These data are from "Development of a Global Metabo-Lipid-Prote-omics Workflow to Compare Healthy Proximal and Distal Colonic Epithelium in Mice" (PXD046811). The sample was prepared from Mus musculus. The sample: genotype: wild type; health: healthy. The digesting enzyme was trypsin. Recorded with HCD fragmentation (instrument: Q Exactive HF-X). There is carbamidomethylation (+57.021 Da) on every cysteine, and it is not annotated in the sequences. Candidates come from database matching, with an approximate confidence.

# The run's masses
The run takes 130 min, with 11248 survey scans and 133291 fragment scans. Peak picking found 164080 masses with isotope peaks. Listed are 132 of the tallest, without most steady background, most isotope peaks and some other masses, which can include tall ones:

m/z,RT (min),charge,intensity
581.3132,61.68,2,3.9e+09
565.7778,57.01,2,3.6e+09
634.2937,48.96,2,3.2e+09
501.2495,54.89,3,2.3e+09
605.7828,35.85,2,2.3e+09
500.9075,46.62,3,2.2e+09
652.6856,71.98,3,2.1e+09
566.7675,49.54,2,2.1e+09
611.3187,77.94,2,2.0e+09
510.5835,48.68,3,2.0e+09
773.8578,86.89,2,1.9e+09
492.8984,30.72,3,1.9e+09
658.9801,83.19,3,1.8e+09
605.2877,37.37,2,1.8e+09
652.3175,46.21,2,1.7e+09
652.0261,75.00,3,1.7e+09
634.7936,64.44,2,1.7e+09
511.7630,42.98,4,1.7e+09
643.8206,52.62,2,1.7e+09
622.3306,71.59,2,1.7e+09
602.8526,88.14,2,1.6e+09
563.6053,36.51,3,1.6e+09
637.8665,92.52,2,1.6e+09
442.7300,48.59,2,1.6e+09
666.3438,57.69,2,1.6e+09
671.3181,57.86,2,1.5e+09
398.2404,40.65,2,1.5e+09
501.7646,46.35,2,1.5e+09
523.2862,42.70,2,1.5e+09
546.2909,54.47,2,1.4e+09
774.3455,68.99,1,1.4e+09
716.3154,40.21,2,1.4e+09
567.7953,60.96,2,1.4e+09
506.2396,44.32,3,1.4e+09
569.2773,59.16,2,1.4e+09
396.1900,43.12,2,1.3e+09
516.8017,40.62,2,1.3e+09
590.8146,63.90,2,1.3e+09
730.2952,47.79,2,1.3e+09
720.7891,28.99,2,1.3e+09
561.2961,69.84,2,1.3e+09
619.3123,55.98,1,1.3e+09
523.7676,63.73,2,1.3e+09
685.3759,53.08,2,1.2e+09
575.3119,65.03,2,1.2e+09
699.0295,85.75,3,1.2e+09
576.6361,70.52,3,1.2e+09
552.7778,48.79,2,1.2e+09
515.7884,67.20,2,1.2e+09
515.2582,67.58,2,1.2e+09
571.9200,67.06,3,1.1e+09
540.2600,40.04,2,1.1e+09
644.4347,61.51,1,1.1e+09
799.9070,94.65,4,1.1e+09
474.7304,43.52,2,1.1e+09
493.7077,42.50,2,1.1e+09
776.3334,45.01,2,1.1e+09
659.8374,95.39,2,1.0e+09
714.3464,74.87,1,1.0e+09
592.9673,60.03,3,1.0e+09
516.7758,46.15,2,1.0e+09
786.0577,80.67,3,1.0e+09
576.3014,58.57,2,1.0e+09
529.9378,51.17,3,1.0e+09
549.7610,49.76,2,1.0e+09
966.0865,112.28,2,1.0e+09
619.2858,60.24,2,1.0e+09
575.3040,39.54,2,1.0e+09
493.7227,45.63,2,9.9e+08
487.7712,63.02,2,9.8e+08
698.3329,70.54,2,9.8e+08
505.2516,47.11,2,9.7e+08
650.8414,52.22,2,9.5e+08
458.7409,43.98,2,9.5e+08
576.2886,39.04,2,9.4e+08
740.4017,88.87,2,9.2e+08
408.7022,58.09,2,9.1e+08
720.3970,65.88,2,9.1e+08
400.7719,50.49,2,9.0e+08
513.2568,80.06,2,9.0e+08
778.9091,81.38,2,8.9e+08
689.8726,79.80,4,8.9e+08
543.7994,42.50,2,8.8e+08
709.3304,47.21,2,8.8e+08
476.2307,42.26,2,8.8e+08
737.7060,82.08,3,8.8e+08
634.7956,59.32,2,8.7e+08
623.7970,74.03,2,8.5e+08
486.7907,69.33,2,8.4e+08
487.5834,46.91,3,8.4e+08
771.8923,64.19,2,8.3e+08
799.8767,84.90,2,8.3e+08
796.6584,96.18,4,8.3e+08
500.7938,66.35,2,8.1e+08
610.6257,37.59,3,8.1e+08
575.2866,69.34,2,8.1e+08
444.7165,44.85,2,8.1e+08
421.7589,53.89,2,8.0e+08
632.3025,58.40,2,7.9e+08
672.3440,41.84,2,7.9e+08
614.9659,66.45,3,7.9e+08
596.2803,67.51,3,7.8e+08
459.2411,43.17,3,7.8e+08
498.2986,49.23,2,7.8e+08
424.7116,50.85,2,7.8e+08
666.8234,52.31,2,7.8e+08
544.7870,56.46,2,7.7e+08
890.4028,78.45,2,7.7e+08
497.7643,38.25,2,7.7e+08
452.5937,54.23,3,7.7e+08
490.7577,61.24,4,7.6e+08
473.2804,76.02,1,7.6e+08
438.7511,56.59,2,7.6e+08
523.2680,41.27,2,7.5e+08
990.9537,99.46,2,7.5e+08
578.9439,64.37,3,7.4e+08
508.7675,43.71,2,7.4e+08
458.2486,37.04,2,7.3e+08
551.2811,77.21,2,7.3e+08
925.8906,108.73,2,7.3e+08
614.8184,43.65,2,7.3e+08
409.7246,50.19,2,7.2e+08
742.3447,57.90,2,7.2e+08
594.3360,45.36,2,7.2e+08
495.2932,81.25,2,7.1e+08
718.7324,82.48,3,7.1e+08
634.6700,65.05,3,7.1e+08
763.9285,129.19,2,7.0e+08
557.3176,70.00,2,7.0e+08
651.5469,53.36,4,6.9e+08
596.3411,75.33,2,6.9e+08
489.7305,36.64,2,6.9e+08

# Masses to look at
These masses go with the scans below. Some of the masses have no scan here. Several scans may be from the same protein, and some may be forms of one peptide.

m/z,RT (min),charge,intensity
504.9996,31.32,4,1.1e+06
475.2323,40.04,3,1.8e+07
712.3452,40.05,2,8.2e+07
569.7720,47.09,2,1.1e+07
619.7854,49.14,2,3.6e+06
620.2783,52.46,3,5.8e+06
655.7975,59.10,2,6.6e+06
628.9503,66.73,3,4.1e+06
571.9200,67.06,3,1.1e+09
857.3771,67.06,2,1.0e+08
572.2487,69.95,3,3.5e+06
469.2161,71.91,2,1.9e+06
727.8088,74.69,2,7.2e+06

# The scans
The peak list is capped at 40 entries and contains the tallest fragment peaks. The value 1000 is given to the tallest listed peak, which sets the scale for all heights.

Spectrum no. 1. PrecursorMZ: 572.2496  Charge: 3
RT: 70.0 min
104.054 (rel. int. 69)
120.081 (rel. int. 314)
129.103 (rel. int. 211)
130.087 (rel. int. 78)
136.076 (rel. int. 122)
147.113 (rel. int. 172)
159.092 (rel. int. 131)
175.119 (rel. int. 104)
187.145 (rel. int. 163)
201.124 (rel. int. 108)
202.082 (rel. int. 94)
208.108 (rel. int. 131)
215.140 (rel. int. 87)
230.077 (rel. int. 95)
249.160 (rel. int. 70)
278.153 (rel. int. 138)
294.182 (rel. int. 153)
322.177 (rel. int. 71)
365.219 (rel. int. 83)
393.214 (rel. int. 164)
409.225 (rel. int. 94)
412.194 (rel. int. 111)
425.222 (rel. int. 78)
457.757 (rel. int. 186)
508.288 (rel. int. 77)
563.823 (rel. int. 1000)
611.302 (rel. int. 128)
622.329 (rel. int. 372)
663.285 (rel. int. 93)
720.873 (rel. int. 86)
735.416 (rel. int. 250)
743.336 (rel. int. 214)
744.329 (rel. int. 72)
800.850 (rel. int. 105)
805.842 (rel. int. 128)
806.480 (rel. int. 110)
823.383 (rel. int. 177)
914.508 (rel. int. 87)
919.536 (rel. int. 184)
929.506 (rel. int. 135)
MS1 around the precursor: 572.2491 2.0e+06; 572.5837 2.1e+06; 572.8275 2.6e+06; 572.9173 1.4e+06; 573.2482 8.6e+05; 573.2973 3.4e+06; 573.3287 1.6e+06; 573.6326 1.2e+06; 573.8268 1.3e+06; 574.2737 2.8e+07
Labelled peaks: {"147.11": "y1 +K", "278.15": "y2 +M", "425.22": "y3 +F", "611.30": "y4 +W", "823.38": "y6 +PN[Deamidated]", "412.19": "y6²⁺", "743.34": "y12²⁺", "800.85": "y13²⁺ +D", "230.08": "b2 +ND", "129.10": "y1-H2O", "130.09": "y1-NH3", "202.08": "a2", "104.05": "imm. M", "120.08": "imm. F", "136.08": "imm. Y", "159.09": "imm. W"}
Peptide: NDGNYRGDPN[Deamidated]WFMK (prob. 98%)
Protein: Transgelin (Tagln, P37804)

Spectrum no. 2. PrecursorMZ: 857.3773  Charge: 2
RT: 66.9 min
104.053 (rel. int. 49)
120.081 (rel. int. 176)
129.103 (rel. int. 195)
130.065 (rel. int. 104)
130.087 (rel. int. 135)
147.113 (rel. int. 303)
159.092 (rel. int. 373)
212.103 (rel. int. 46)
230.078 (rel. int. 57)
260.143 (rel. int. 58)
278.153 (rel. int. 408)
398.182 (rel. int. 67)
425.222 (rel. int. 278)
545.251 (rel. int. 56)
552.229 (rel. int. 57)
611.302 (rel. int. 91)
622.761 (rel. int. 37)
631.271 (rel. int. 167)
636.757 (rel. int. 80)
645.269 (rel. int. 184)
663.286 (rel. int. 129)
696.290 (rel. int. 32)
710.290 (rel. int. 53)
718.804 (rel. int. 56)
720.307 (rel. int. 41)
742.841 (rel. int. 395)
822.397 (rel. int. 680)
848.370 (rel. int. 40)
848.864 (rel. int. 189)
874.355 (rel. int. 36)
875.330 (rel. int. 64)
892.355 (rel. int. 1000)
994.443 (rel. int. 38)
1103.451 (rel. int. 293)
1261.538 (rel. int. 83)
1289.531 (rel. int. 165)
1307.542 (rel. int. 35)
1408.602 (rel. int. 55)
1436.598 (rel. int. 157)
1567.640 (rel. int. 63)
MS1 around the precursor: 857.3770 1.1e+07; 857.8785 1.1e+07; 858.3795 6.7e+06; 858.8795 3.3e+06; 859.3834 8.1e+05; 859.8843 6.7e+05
Compared with scan 1, this peptide measures about 0.99 Da lighter. Recurring here: scan 1's b2, y1, y2, y3 and y4. Moved by the same mass, divided by the ion's charge: scan 1's y6 to 822.40, y12²⁺ to 742.84.
Labelled peaks: {"147.11": "y1 +K", "278.15": "y2 +M", "425.22": "y3 +F", "611.30": "y4 +W", "822.40": "y6 +PN", "994.44": "y8 +GD", "742.84": "y12²⁺", "230.08": "b2 +ND", "720.31": "b6", "892.36": "b8 +GD", "1103.45": "b10 +PN", "552.23": "b10²⁺", "1289.53": "b11 +W", "645.27": "b11²⁺", "1436.60": "b12 +F", "718.80": "b12²⁺", "1567.64": "b13 +M", "129.10": "y1-H2O", "130.09": "y1-NH3", "260.14": "y2-H2O", "875.33": "b8-NH3", "636.76": "b11-NH3²⁺", "710.29": "b12-NH3²⁺", "1261.54": "a11", "1408.60": "a12", "848.37": "p-H2O²⁺", "848.86": "p-NH3²⁺", "212.10": "PN internal", "398.18": "PNW internal", "545.25": "PNWF internal", "104.05": "imm. M", "120.08": "imm. F", "159.09": "imm. W"}
Peptide: NDGNYRGDPNWFMK (prob. 99%)
Protein: Transgelin (Tagln, P37804)

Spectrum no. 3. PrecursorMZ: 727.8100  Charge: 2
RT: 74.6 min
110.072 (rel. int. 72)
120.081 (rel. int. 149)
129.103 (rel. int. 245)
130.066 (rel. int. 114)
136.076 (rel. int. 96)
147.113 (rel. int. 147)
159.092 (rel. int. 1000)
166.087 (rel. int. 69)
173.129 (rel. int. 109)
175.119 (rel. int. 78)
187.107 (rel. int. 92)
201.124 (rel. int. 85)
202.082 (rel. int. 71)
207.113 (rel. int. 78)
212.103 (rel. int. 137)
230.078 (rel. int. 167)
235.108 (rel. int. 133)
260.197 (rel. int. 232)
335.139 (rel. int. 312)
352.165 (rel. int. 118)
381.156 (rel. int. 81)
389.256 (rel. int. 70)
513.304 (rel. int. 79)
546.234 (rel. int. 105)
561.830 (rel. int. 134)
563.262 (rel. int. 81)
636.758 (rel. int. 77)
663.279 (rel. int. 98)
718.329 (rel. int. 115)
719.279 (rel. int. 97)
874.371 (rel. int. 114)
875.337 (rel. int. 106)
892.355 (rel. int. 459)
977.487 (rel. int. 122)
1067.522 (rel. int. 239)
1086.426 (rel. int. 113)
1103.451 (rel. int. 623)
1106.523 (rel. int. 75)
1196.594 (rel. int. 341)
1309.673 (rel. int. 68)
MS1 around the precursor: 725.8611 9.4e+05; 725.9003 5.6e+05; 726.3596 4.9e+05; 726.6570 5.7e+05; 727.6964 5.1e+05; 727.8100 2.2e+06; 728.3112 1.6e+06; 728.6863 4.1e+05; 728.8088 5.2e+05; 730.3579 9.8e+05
Compared with scan 2, this peptide measures about 259.13 Da lighter. The peaks in common include scan 2's b2, b8 and b10. Shifted by that mass: that scan's y3 to 166.09 (y1 here), y4 to 352.17 (y2 here), y6 to 563.26 (y4 here).
Labelled peaks: {"166.09": "y1 +F", "352.17": "y2 +W", "563.26": "y4 +PN", "230.08": "b2 +ND", "892.36": "b8", "1103.45": "b10 +PN", "546.23": "y4-NH3", "875.34": "b8-NH3", "1086.43": "b10-NH3", "636.76": "b11-NH3²⁺", "202.08": "a2", "212.10": "PN internal", "120.08": "imm. F", "136.08": "imm. Y", "159.09": "imm. W"}
Peptide: NDGNYRGDPNWF (prob. 80%)
Protein: Transgelin (Tagln, P37804), if the peptide is right

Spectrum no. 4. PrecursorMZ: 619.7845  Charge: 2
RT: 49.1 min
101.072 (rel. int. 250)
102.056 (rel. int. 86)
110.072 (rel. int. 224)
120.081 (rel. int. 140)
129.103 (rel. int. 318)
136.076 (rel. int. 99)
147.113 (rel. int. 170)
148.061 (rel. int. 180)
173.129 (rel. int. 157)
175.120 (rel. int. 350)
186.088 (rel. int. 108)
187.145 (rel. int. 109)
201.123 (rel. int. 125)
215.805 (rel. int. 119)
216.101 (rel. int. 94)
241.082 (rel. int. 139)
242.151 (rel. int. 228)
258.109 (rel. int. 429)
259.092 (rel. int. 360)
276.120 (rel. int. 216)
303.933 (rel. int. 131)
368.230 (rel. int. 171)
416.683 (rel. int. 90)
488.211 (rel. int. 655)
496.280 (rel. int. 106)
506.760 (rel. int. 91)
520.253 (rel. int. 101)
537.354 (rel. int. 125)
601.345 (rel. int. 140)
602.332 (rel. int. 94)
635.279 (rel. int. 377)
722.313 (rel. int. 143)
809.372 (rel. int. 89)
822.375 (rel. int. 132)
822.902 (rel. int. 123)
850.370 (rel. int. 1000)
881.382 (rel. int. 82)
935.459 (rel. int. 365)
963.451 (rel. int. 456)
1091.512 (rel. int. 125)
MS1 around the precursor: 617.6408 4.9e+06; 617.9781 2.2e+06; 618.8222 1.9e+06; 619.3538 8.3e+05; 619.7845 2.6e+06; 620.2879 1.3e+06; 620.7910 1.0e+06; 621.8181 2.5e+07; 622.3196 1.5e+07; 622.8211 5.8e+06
Labelled peaks: {"148.06": "y1 +E", "276.12": "y2 +Q", "520.25": "b4", "635.28": "b5 +D", "722.31": "b6 +S", "850.37": "b7 +Q", "963.45": "b8 +L", "1091.51": "b9 +Q", "258.11": "y2-H2O", "259.09": "y2-NH3", "416.68": "b7-H2O²⁺", "822.38": "a7", "935.46": "a8", "216.10": "SQ internal", "242.15": "QL internal", "101.07": "imm. Q", "102.06": "imm. E", "120.08": "imm. F"}
Peptide: RDFTDSQLQE (prob. 99%)
Protein: Transgelin (Tagln, P37804)

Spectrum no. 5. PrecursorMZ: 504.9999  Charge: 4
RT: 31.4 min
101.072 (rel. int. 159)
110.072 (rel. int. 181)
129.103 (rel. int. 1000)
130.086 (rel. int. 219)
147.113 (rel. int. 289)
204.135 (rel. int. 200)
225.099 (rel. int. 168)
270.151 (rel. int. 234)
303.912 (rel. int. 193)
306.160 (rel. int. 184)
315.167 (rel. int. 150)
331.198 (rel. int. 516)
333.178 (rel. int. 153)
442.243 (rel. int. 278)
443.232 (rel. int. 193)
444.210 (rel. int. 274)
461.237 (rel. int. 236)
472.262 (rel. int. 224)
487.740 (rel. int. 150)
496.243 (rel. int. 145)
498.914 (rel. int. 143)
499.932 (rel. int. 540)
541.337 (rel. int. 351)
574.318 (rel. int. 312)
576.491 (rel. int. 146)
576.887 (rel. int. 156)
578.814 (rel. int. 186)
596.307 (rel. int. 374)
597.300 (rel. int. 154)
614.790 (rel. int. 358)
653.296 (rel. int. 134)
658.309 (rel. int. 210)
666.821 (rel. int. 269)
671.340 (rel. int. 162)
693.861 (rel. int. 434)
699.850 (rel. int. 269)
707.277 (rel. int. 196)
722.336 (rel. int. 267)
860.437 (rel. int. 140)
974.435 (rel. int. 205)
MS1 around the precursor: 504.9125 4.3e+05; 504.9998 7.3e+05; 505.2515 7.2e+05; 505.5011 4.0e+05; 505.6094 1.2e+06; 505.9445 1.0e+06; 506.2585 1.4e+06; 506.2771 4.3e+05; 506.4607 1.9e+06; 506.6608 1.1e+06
Labelled peaks: {"147.11": "y1 +K", "204.14": "y2 +G", "333.18": "y3 +E", "461.24": "y4 +Q", "574.32": "y5 +L", "614.79": "b10²⁺", "658.31": "b11²⁺ +S", "722.34": "b12²⁺ +Q", "129.10": "y1-H2O", "130.09": "y1-NH3", "315.17": "y3-H2O", "444.21": "y4-NH3", "101.07": "imm. Q", "110.07": "imm. H"}
Peptide: AQEHKRDFTDSQLQEGK (prob. 90%)
Protein: Transgelin (Tagln, P37804)

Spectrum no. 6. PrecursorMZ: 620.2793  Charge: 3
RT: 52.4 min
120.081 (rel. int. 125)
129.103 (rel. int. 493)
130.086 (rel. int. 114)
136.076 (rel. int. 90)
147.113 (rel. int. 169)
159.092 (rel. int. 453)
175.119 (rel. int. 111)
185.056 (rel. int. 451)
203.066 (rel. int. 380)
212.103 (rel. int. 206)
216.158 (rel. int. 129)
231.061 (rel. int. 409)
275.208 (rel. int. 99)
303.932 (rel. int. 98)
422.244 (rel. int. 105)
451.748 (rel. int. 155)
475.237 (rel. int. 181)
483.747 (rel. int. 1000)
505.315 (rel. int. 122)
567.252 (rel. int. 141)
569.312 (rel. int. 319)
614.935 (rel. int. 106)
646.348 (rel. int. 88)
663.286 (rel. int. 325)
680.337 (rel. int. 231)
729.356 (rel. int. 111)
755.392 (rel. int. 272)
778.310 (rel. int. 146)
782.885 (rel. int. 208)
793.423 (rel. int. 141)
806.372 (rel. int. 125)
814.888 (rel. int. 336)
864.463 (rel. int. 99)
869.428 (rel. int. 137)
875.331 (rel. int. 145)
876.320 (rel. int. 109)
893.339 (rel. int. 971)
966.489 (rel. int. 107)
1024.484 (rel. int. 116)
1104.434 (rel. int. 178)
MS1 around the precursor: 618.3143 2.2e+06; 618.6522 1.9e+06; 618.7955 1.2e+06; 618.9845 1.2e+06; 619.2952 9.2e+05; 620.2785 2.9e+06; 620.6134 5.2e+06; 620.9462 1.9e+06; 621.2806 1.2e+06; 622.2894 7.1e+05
Compared with scan 1, the neutral mass is about 144.09 Da heavier. Recurring here: that scan's y1. Moved by the same mass: scan 1's y2 to 422.24 (y3 here), y3 to 569.31 (y4 here), y4 to 755.39 (y5 here).
Labelled peaks: {"147.11": "y1 +K", "275.21": "y2 +K", "422.24": "y3 +M[Oxidation]", "569.31": "y4 +F", "755.39": "y5 +W", "869.43": "y6 +N", "966.49": "y7 +P", "483.75": "y7²⁺", "729.36": "y11²⁺", "814.89": "y13²⁺ +GN", "231.06": "b2 +N[Deamidated]D", "778.31": "b7", "893.34": "b8 +D", "1104.43": "b10 +PN", "129.10": "y1-H2O", "130.09": "y1-NH3", "505.32": "y4-CH4SO", "451.75": "y7-CH4SO²⁺", "475.24": "y7-NH3²⁺", "782.89": "y13-CH4SO²⁺", "806.37": "y13-NH3²⁺", "875.33": "b8-H2O", "876.32": "b8-NH3", "203.07": "a2", "212.10": "PN internal", "120.08": "imm. F", "136.08": "imm. Y", "159.09": "imm. W"}
Peptide: N[Deamidated]DGNYRGDPNWFM[Oxidation]KK (prob. 98%)
Protein: Transgelin (Tagln, P37804)

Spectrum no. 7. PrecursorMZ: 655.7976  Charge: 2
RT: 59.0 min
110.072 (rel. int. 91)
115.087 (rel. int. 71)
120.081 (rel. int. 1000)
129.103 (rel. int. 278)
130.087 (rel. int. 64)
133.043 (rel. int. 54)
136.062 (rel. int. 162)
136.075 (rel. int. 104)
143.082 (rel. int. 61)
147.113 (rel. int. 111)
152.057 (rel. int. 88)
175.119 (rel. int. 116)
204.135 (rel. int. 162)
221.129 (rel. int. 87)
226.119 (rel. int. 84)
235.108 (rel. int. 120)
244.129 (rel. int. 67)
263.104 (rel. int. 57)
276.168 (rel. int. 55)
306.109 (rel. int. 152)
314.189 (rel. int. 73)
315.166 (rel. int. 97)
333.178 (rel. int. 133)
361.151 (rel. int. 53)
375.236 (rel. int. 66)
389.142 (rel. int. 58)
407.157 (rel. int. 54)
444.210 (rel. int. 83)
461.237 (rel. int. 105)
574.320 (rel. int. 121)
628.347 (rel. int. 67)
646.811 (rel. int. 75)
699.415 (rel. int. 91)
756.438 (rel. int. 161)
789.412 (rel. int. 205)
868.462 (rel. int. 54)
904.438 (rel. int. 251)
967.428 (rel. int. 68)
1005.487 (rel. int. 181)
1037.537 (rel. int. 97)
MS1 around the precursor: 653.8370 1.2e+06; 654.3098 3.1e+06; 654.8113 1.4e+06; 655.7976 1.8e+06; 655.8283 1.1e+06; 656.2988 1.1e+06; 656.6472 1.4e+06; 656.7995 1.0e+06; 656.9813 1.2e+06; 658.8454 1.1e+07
Compared with scan 5, the neutral mass is about 706.39 Da lighter. The peaks in common include that scan's y1, y2, y3, y4 and y5.
Labelled peaks: {"147.11": "y1 +K", "204.14": "y2 +G", "333.18": "y3 +E", "461.24": "y4 +Q", "574.32": "y5 +L", "789.41": "y7 +SQ", "904.44": "y8 +D", "1005.49": "y9 +T", "306.11": "b2 +[Carbamyl]-DF", "407.16": "b3 +T", "129.10": "y1-H2O", "130.09": "y1-NH3", "315.17": "y3-H2O", "444.21": "y4-NH3", "389.14": "b3-H2O", "120.08": "imm. F"}
Peptide: [Carbamyl]-DFTDSQLQEGK (prob. 85%)
Protein: Transgelin (Tagln, P37804)

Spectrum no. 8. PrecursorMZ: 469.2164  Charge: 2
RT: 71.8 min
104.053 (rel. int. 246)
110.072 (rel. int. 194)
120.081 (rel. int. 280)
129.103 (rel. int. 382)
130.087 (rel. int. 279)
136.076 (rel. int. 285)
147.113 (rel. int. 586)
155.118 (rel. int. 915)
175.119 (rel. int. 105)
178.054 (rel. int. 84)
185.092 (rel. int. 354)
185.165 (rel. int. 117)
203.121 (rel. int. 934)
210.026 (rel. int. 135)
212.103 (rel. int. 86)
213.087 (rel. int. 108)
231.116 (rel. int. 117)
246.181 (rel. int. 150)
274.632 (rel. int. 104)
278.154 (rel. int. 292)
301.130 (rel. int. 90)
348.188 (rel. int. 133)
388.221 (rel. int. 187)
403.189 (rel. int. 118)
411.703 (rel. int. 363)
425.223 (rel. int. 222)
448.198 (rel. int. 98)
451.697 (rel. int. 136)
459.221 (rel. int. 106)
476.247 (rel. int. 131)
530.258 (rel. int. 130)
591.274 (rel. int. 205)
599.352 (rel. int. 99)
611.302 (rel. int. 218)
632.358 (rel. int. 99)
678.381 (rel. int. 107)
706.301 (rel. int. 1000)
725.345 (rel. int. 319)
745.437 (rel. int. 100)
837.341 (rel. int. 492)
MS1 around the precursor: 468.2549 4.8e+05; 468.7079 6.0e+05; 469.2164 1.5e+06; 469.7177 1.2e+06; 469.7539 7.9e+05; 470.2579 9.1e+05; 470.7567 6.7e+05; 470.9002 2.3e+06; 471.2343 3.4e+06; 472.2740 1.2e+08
Relative to scan 2, the neutral mass is about 776.32 Da lighter. Recurring here: that scan's y1, y2, y3 and y4.
Labelled peaks: {"147.11": "y1 +K", "278.15": "y2 +M", "425.22": "y3 +F", "611.30": "y4 +W", "725.35": "y5 +N", "411.70": "y6²⁺ +P", "213.09": "b2 +DP", "129.10": "y1-H2O", "130.09": "y1-NH3", "403.19": "y6-NH3²⁺", "185.09": "a2", "448.20": "NWF internal", "104.05": "imm. M", "120.08": "imm. F"}
Peptide: DPNWFMK (prob. 99%)
Protein: Transgelin (Tagln, P37804)

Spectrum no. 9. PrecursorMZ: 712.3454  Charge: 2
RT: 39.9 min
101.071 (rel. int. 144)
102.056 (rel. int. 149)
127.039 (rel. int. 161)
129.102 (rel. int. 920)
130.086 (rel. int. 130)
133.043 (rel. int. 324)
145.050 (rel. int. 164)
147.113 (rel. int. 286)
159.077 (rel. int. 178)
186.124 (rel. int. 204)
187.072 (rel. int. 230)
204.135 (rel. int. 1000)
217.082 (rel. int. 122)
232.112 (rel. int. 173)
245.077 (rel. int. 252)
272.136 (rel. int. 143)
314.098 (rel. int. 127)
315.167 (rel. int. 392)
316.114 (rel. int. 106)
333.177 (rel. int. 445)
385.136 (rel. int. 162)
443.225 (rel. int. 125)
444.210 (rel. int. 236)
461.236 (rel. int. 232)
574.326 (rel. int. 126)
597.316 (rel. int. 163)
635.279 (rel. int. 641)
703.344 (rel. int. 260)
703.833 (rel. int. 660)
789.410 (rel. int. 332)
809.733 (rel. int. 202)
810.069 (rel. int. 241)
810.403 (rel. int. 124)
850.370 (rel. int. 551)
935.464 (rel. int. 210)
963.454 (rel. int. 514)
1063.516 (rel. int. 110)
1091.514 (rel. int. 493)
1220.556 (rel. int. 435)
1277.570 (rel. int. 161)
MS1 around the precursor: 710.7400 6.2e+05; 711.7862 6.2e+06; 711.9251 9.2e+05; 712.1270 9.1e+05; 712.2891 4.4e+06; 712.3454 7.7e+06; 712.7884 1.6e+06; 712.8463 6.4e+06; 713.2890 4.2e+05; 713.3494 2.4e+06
Compared with scan 4, the neutral mass is about 185.12 Da heavier. Shared peaks include scan 4's b5, b7, b8 and b9. Moved by the same mass: that scan's y1 to 333.18 (y3 here), y2 to 461.24 (y4 here).
Labelled peaks: {"147.11": "y1 +K", "204.14": "y2 +G", "333.18": "y3 +E", "461.24": "y4 +Q", "574.33": "y5 +L", "789.41": "y7 +SQ", "272.14": "b2 +RD", "635.28": "b5 +FTD", "850.37": "b7 +SQ", "963.45": "b8 +L", "1091.51": "b9 +Q", "1220.56": "b10 +E", "1277.57": "b11 +G", "129.10": "y1-H2O", "130.09": "y1-NH3", "186.12": "y2-H2O", "315.17": "y3-H2O", "443.23": "y4-H2O", "444.21": "y4-NH3", "935.46": "a8", "1063.52": "a9", "703.34": "p-H2O²⁺", "703.83": "p-NH3²⁺", "159.08": "EG-CO internal", "187.07": "EG internal", "217.08": "TD internal", "101.07": "imm. Q", "102.06": "imm. E"}
Peptide: RDFTDSQLQEGK (prob. 99%)
Protein: Transgelin (Tagln, P37804)

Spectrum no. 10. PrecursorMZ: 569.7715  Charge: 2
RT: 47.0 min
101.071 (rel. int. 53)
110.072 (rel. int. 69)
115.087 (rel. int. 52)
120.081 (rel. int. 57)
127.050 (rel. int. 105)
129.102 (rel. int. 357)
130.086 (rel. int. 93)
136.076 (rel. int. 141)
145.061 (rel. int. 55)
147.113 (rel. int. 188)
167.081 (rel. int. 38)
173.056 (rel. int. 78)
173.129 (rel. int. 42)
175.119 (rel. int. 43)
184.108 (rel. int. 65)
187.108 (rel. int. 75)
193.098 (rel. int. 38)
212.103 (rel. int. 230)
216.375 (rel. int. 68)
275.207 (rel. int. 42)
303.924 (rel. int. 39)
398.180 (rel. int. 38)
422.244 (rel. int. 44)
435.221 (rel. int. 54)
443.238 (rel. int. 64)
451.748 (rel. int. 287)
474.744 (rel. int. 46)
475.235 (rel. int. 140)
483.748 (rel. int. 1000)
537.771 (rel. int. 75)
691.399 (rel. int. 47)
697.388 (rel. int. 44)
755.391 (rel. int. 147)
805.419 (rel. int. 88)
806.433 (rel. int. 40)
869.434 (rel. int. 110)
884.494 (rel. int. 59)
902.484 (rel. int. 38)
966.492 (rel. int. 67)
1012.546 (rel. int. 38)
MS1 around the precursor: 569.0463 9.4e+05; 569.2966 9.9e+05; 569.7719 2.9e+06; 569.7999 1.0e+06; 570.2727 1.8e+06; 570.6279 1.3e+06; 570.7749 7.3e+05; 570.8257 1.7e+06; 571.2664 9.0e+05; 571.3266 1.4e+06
Relative to scan 6, the neutral mass is about 720.29 Da lighter. The peaks in common include scan 6's y1, y2, y3, y5, y6, y7 and y7²⁺. Moved by the same mass: that scan's b8 to 173.06 (b2 here).
Labelled peaks: {"147.11": "y1 +K", "275.21": "y2 +K", "422.24": "y3 +M[Oxidation]", "755.39": "y5 +WF", "869.43": "y6 +N", "435.22": "y6²⁺", "966.49": "y7 +P", "483.75": "y7²⁺", "173.06": "b2 +GD", "129.10": "y1-H2O", "130.09": "y1-NH3", "902.48": "y7-CH4SO", "451.75": "y7-CH4SO²⁺", "475.24": "y7-NH3²⁺", "145.06": "a2", "537.77": "p-CH4SO²⁺", "184.11": "PN-CO internal", "212.10": "PN internal", "398.18": "PNW internal", "120.08": "imm. F"}
Peptide: GDPNWFM[Oxidation]KK (prob. 99%)
Protein: Transgelin (Tagln, P37804)

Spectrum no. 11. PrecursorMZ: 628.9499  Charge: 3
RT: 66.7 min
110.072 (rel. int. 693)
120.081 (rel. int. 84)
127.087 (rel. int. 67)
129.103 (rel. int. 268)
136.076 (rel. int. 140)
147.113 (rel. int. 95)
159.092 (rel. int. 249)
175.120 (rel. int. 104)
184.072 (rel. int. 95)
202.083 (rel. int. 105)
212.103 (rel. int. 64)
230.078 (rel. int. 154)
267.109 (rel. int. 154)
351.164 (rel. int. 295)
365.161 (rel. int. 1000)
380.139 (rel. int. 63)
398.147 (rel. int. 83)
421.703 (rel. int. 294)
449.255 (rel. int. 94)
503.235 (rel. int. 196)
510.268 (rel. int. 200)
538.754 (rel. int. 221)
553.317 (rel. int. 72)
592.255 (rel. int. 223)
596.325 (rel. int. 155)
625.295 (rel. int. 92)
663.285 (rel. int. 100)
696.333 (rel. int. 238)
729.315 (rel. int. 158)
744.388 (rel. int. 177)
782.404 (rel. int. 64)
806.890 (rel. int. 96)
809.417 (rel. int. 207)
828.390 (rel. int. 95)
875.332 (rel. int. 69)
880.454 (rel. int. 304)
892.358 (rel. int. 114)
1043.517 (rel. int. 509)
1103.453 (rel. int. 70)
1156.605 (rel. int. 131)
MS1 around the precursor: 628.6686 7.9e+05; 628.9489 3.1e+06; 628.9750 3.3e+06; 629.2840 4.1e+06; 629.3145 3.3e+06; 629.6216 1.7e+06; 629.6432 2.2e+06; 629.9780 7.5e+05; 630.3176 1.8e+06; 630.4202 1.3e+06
Labelled peaks: {"147.11": "y1 +K", "449.26": "y3 +MK[Carbamyl]", "596.33": "y4 +F", "782.40": "y5 +W", "828.39": "y13²⁺", "230.08": "b2 +ND", "892.36": "b8", "1103.45": "b10 +PN", "129.10": "y1-H2O", "875.33": "b8-NH3", "202.08": "a2", "120.08": "imm. F", "136.08": "imm. Y", "159.09": "imm. W"}
Peptide: NDGNYRGDPNWFMK[Carbamyl]K (prob. 40%)
Protein: Transgelin (Tagln, P37804), if the peptide is right

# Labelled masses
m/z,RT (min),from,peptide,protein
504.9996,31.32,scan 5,AQEHKRDFTDSQLQEGK,Tagln
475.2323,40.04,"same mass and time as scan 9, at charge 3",RDFTDSQLQEGK,Tagln
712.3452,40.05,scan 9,RDFTDSQLQEGK,Tagln
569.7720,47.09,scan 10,GDPNWFM[Oxidation]KK,Tagln
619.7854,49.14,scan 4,RDFTDSQLQE,Tagln
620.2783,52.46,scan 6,N[Deamidated]DGNYRGDPNWFM[Oxidation]KK,Tagln
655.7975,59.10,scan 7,[Carbamyl]-DFTDSQLQEGK,Tagln
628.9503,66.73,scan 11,NDGNYRGDPNWFMK[Carbamyl]K (only a guess),"Tagln, if the peptide is right"
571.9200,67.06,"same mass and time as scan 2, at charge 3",NDGNYRGDPNWFMK,Tagln
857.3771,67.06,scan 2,NDGNYRGDPNWFMK,Tagln
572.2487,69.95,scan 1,NDGNYRGDPN[Deamidated]WFMK,Tagln
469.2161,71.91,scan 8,DPNWFMK,Tagln
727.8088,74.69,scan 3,NDGNYRGDPNWF (uncertain),"Tagln, if the peptide is right"

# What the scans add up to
- Scans 1, 2, 4, 5, 6, 7, 8, 9 and 10: 8 peptides of Transgelin (Tagln, P37804). These scans cover residues 141-172 of its 201 residues. Scans 3 and 11 may belong here too.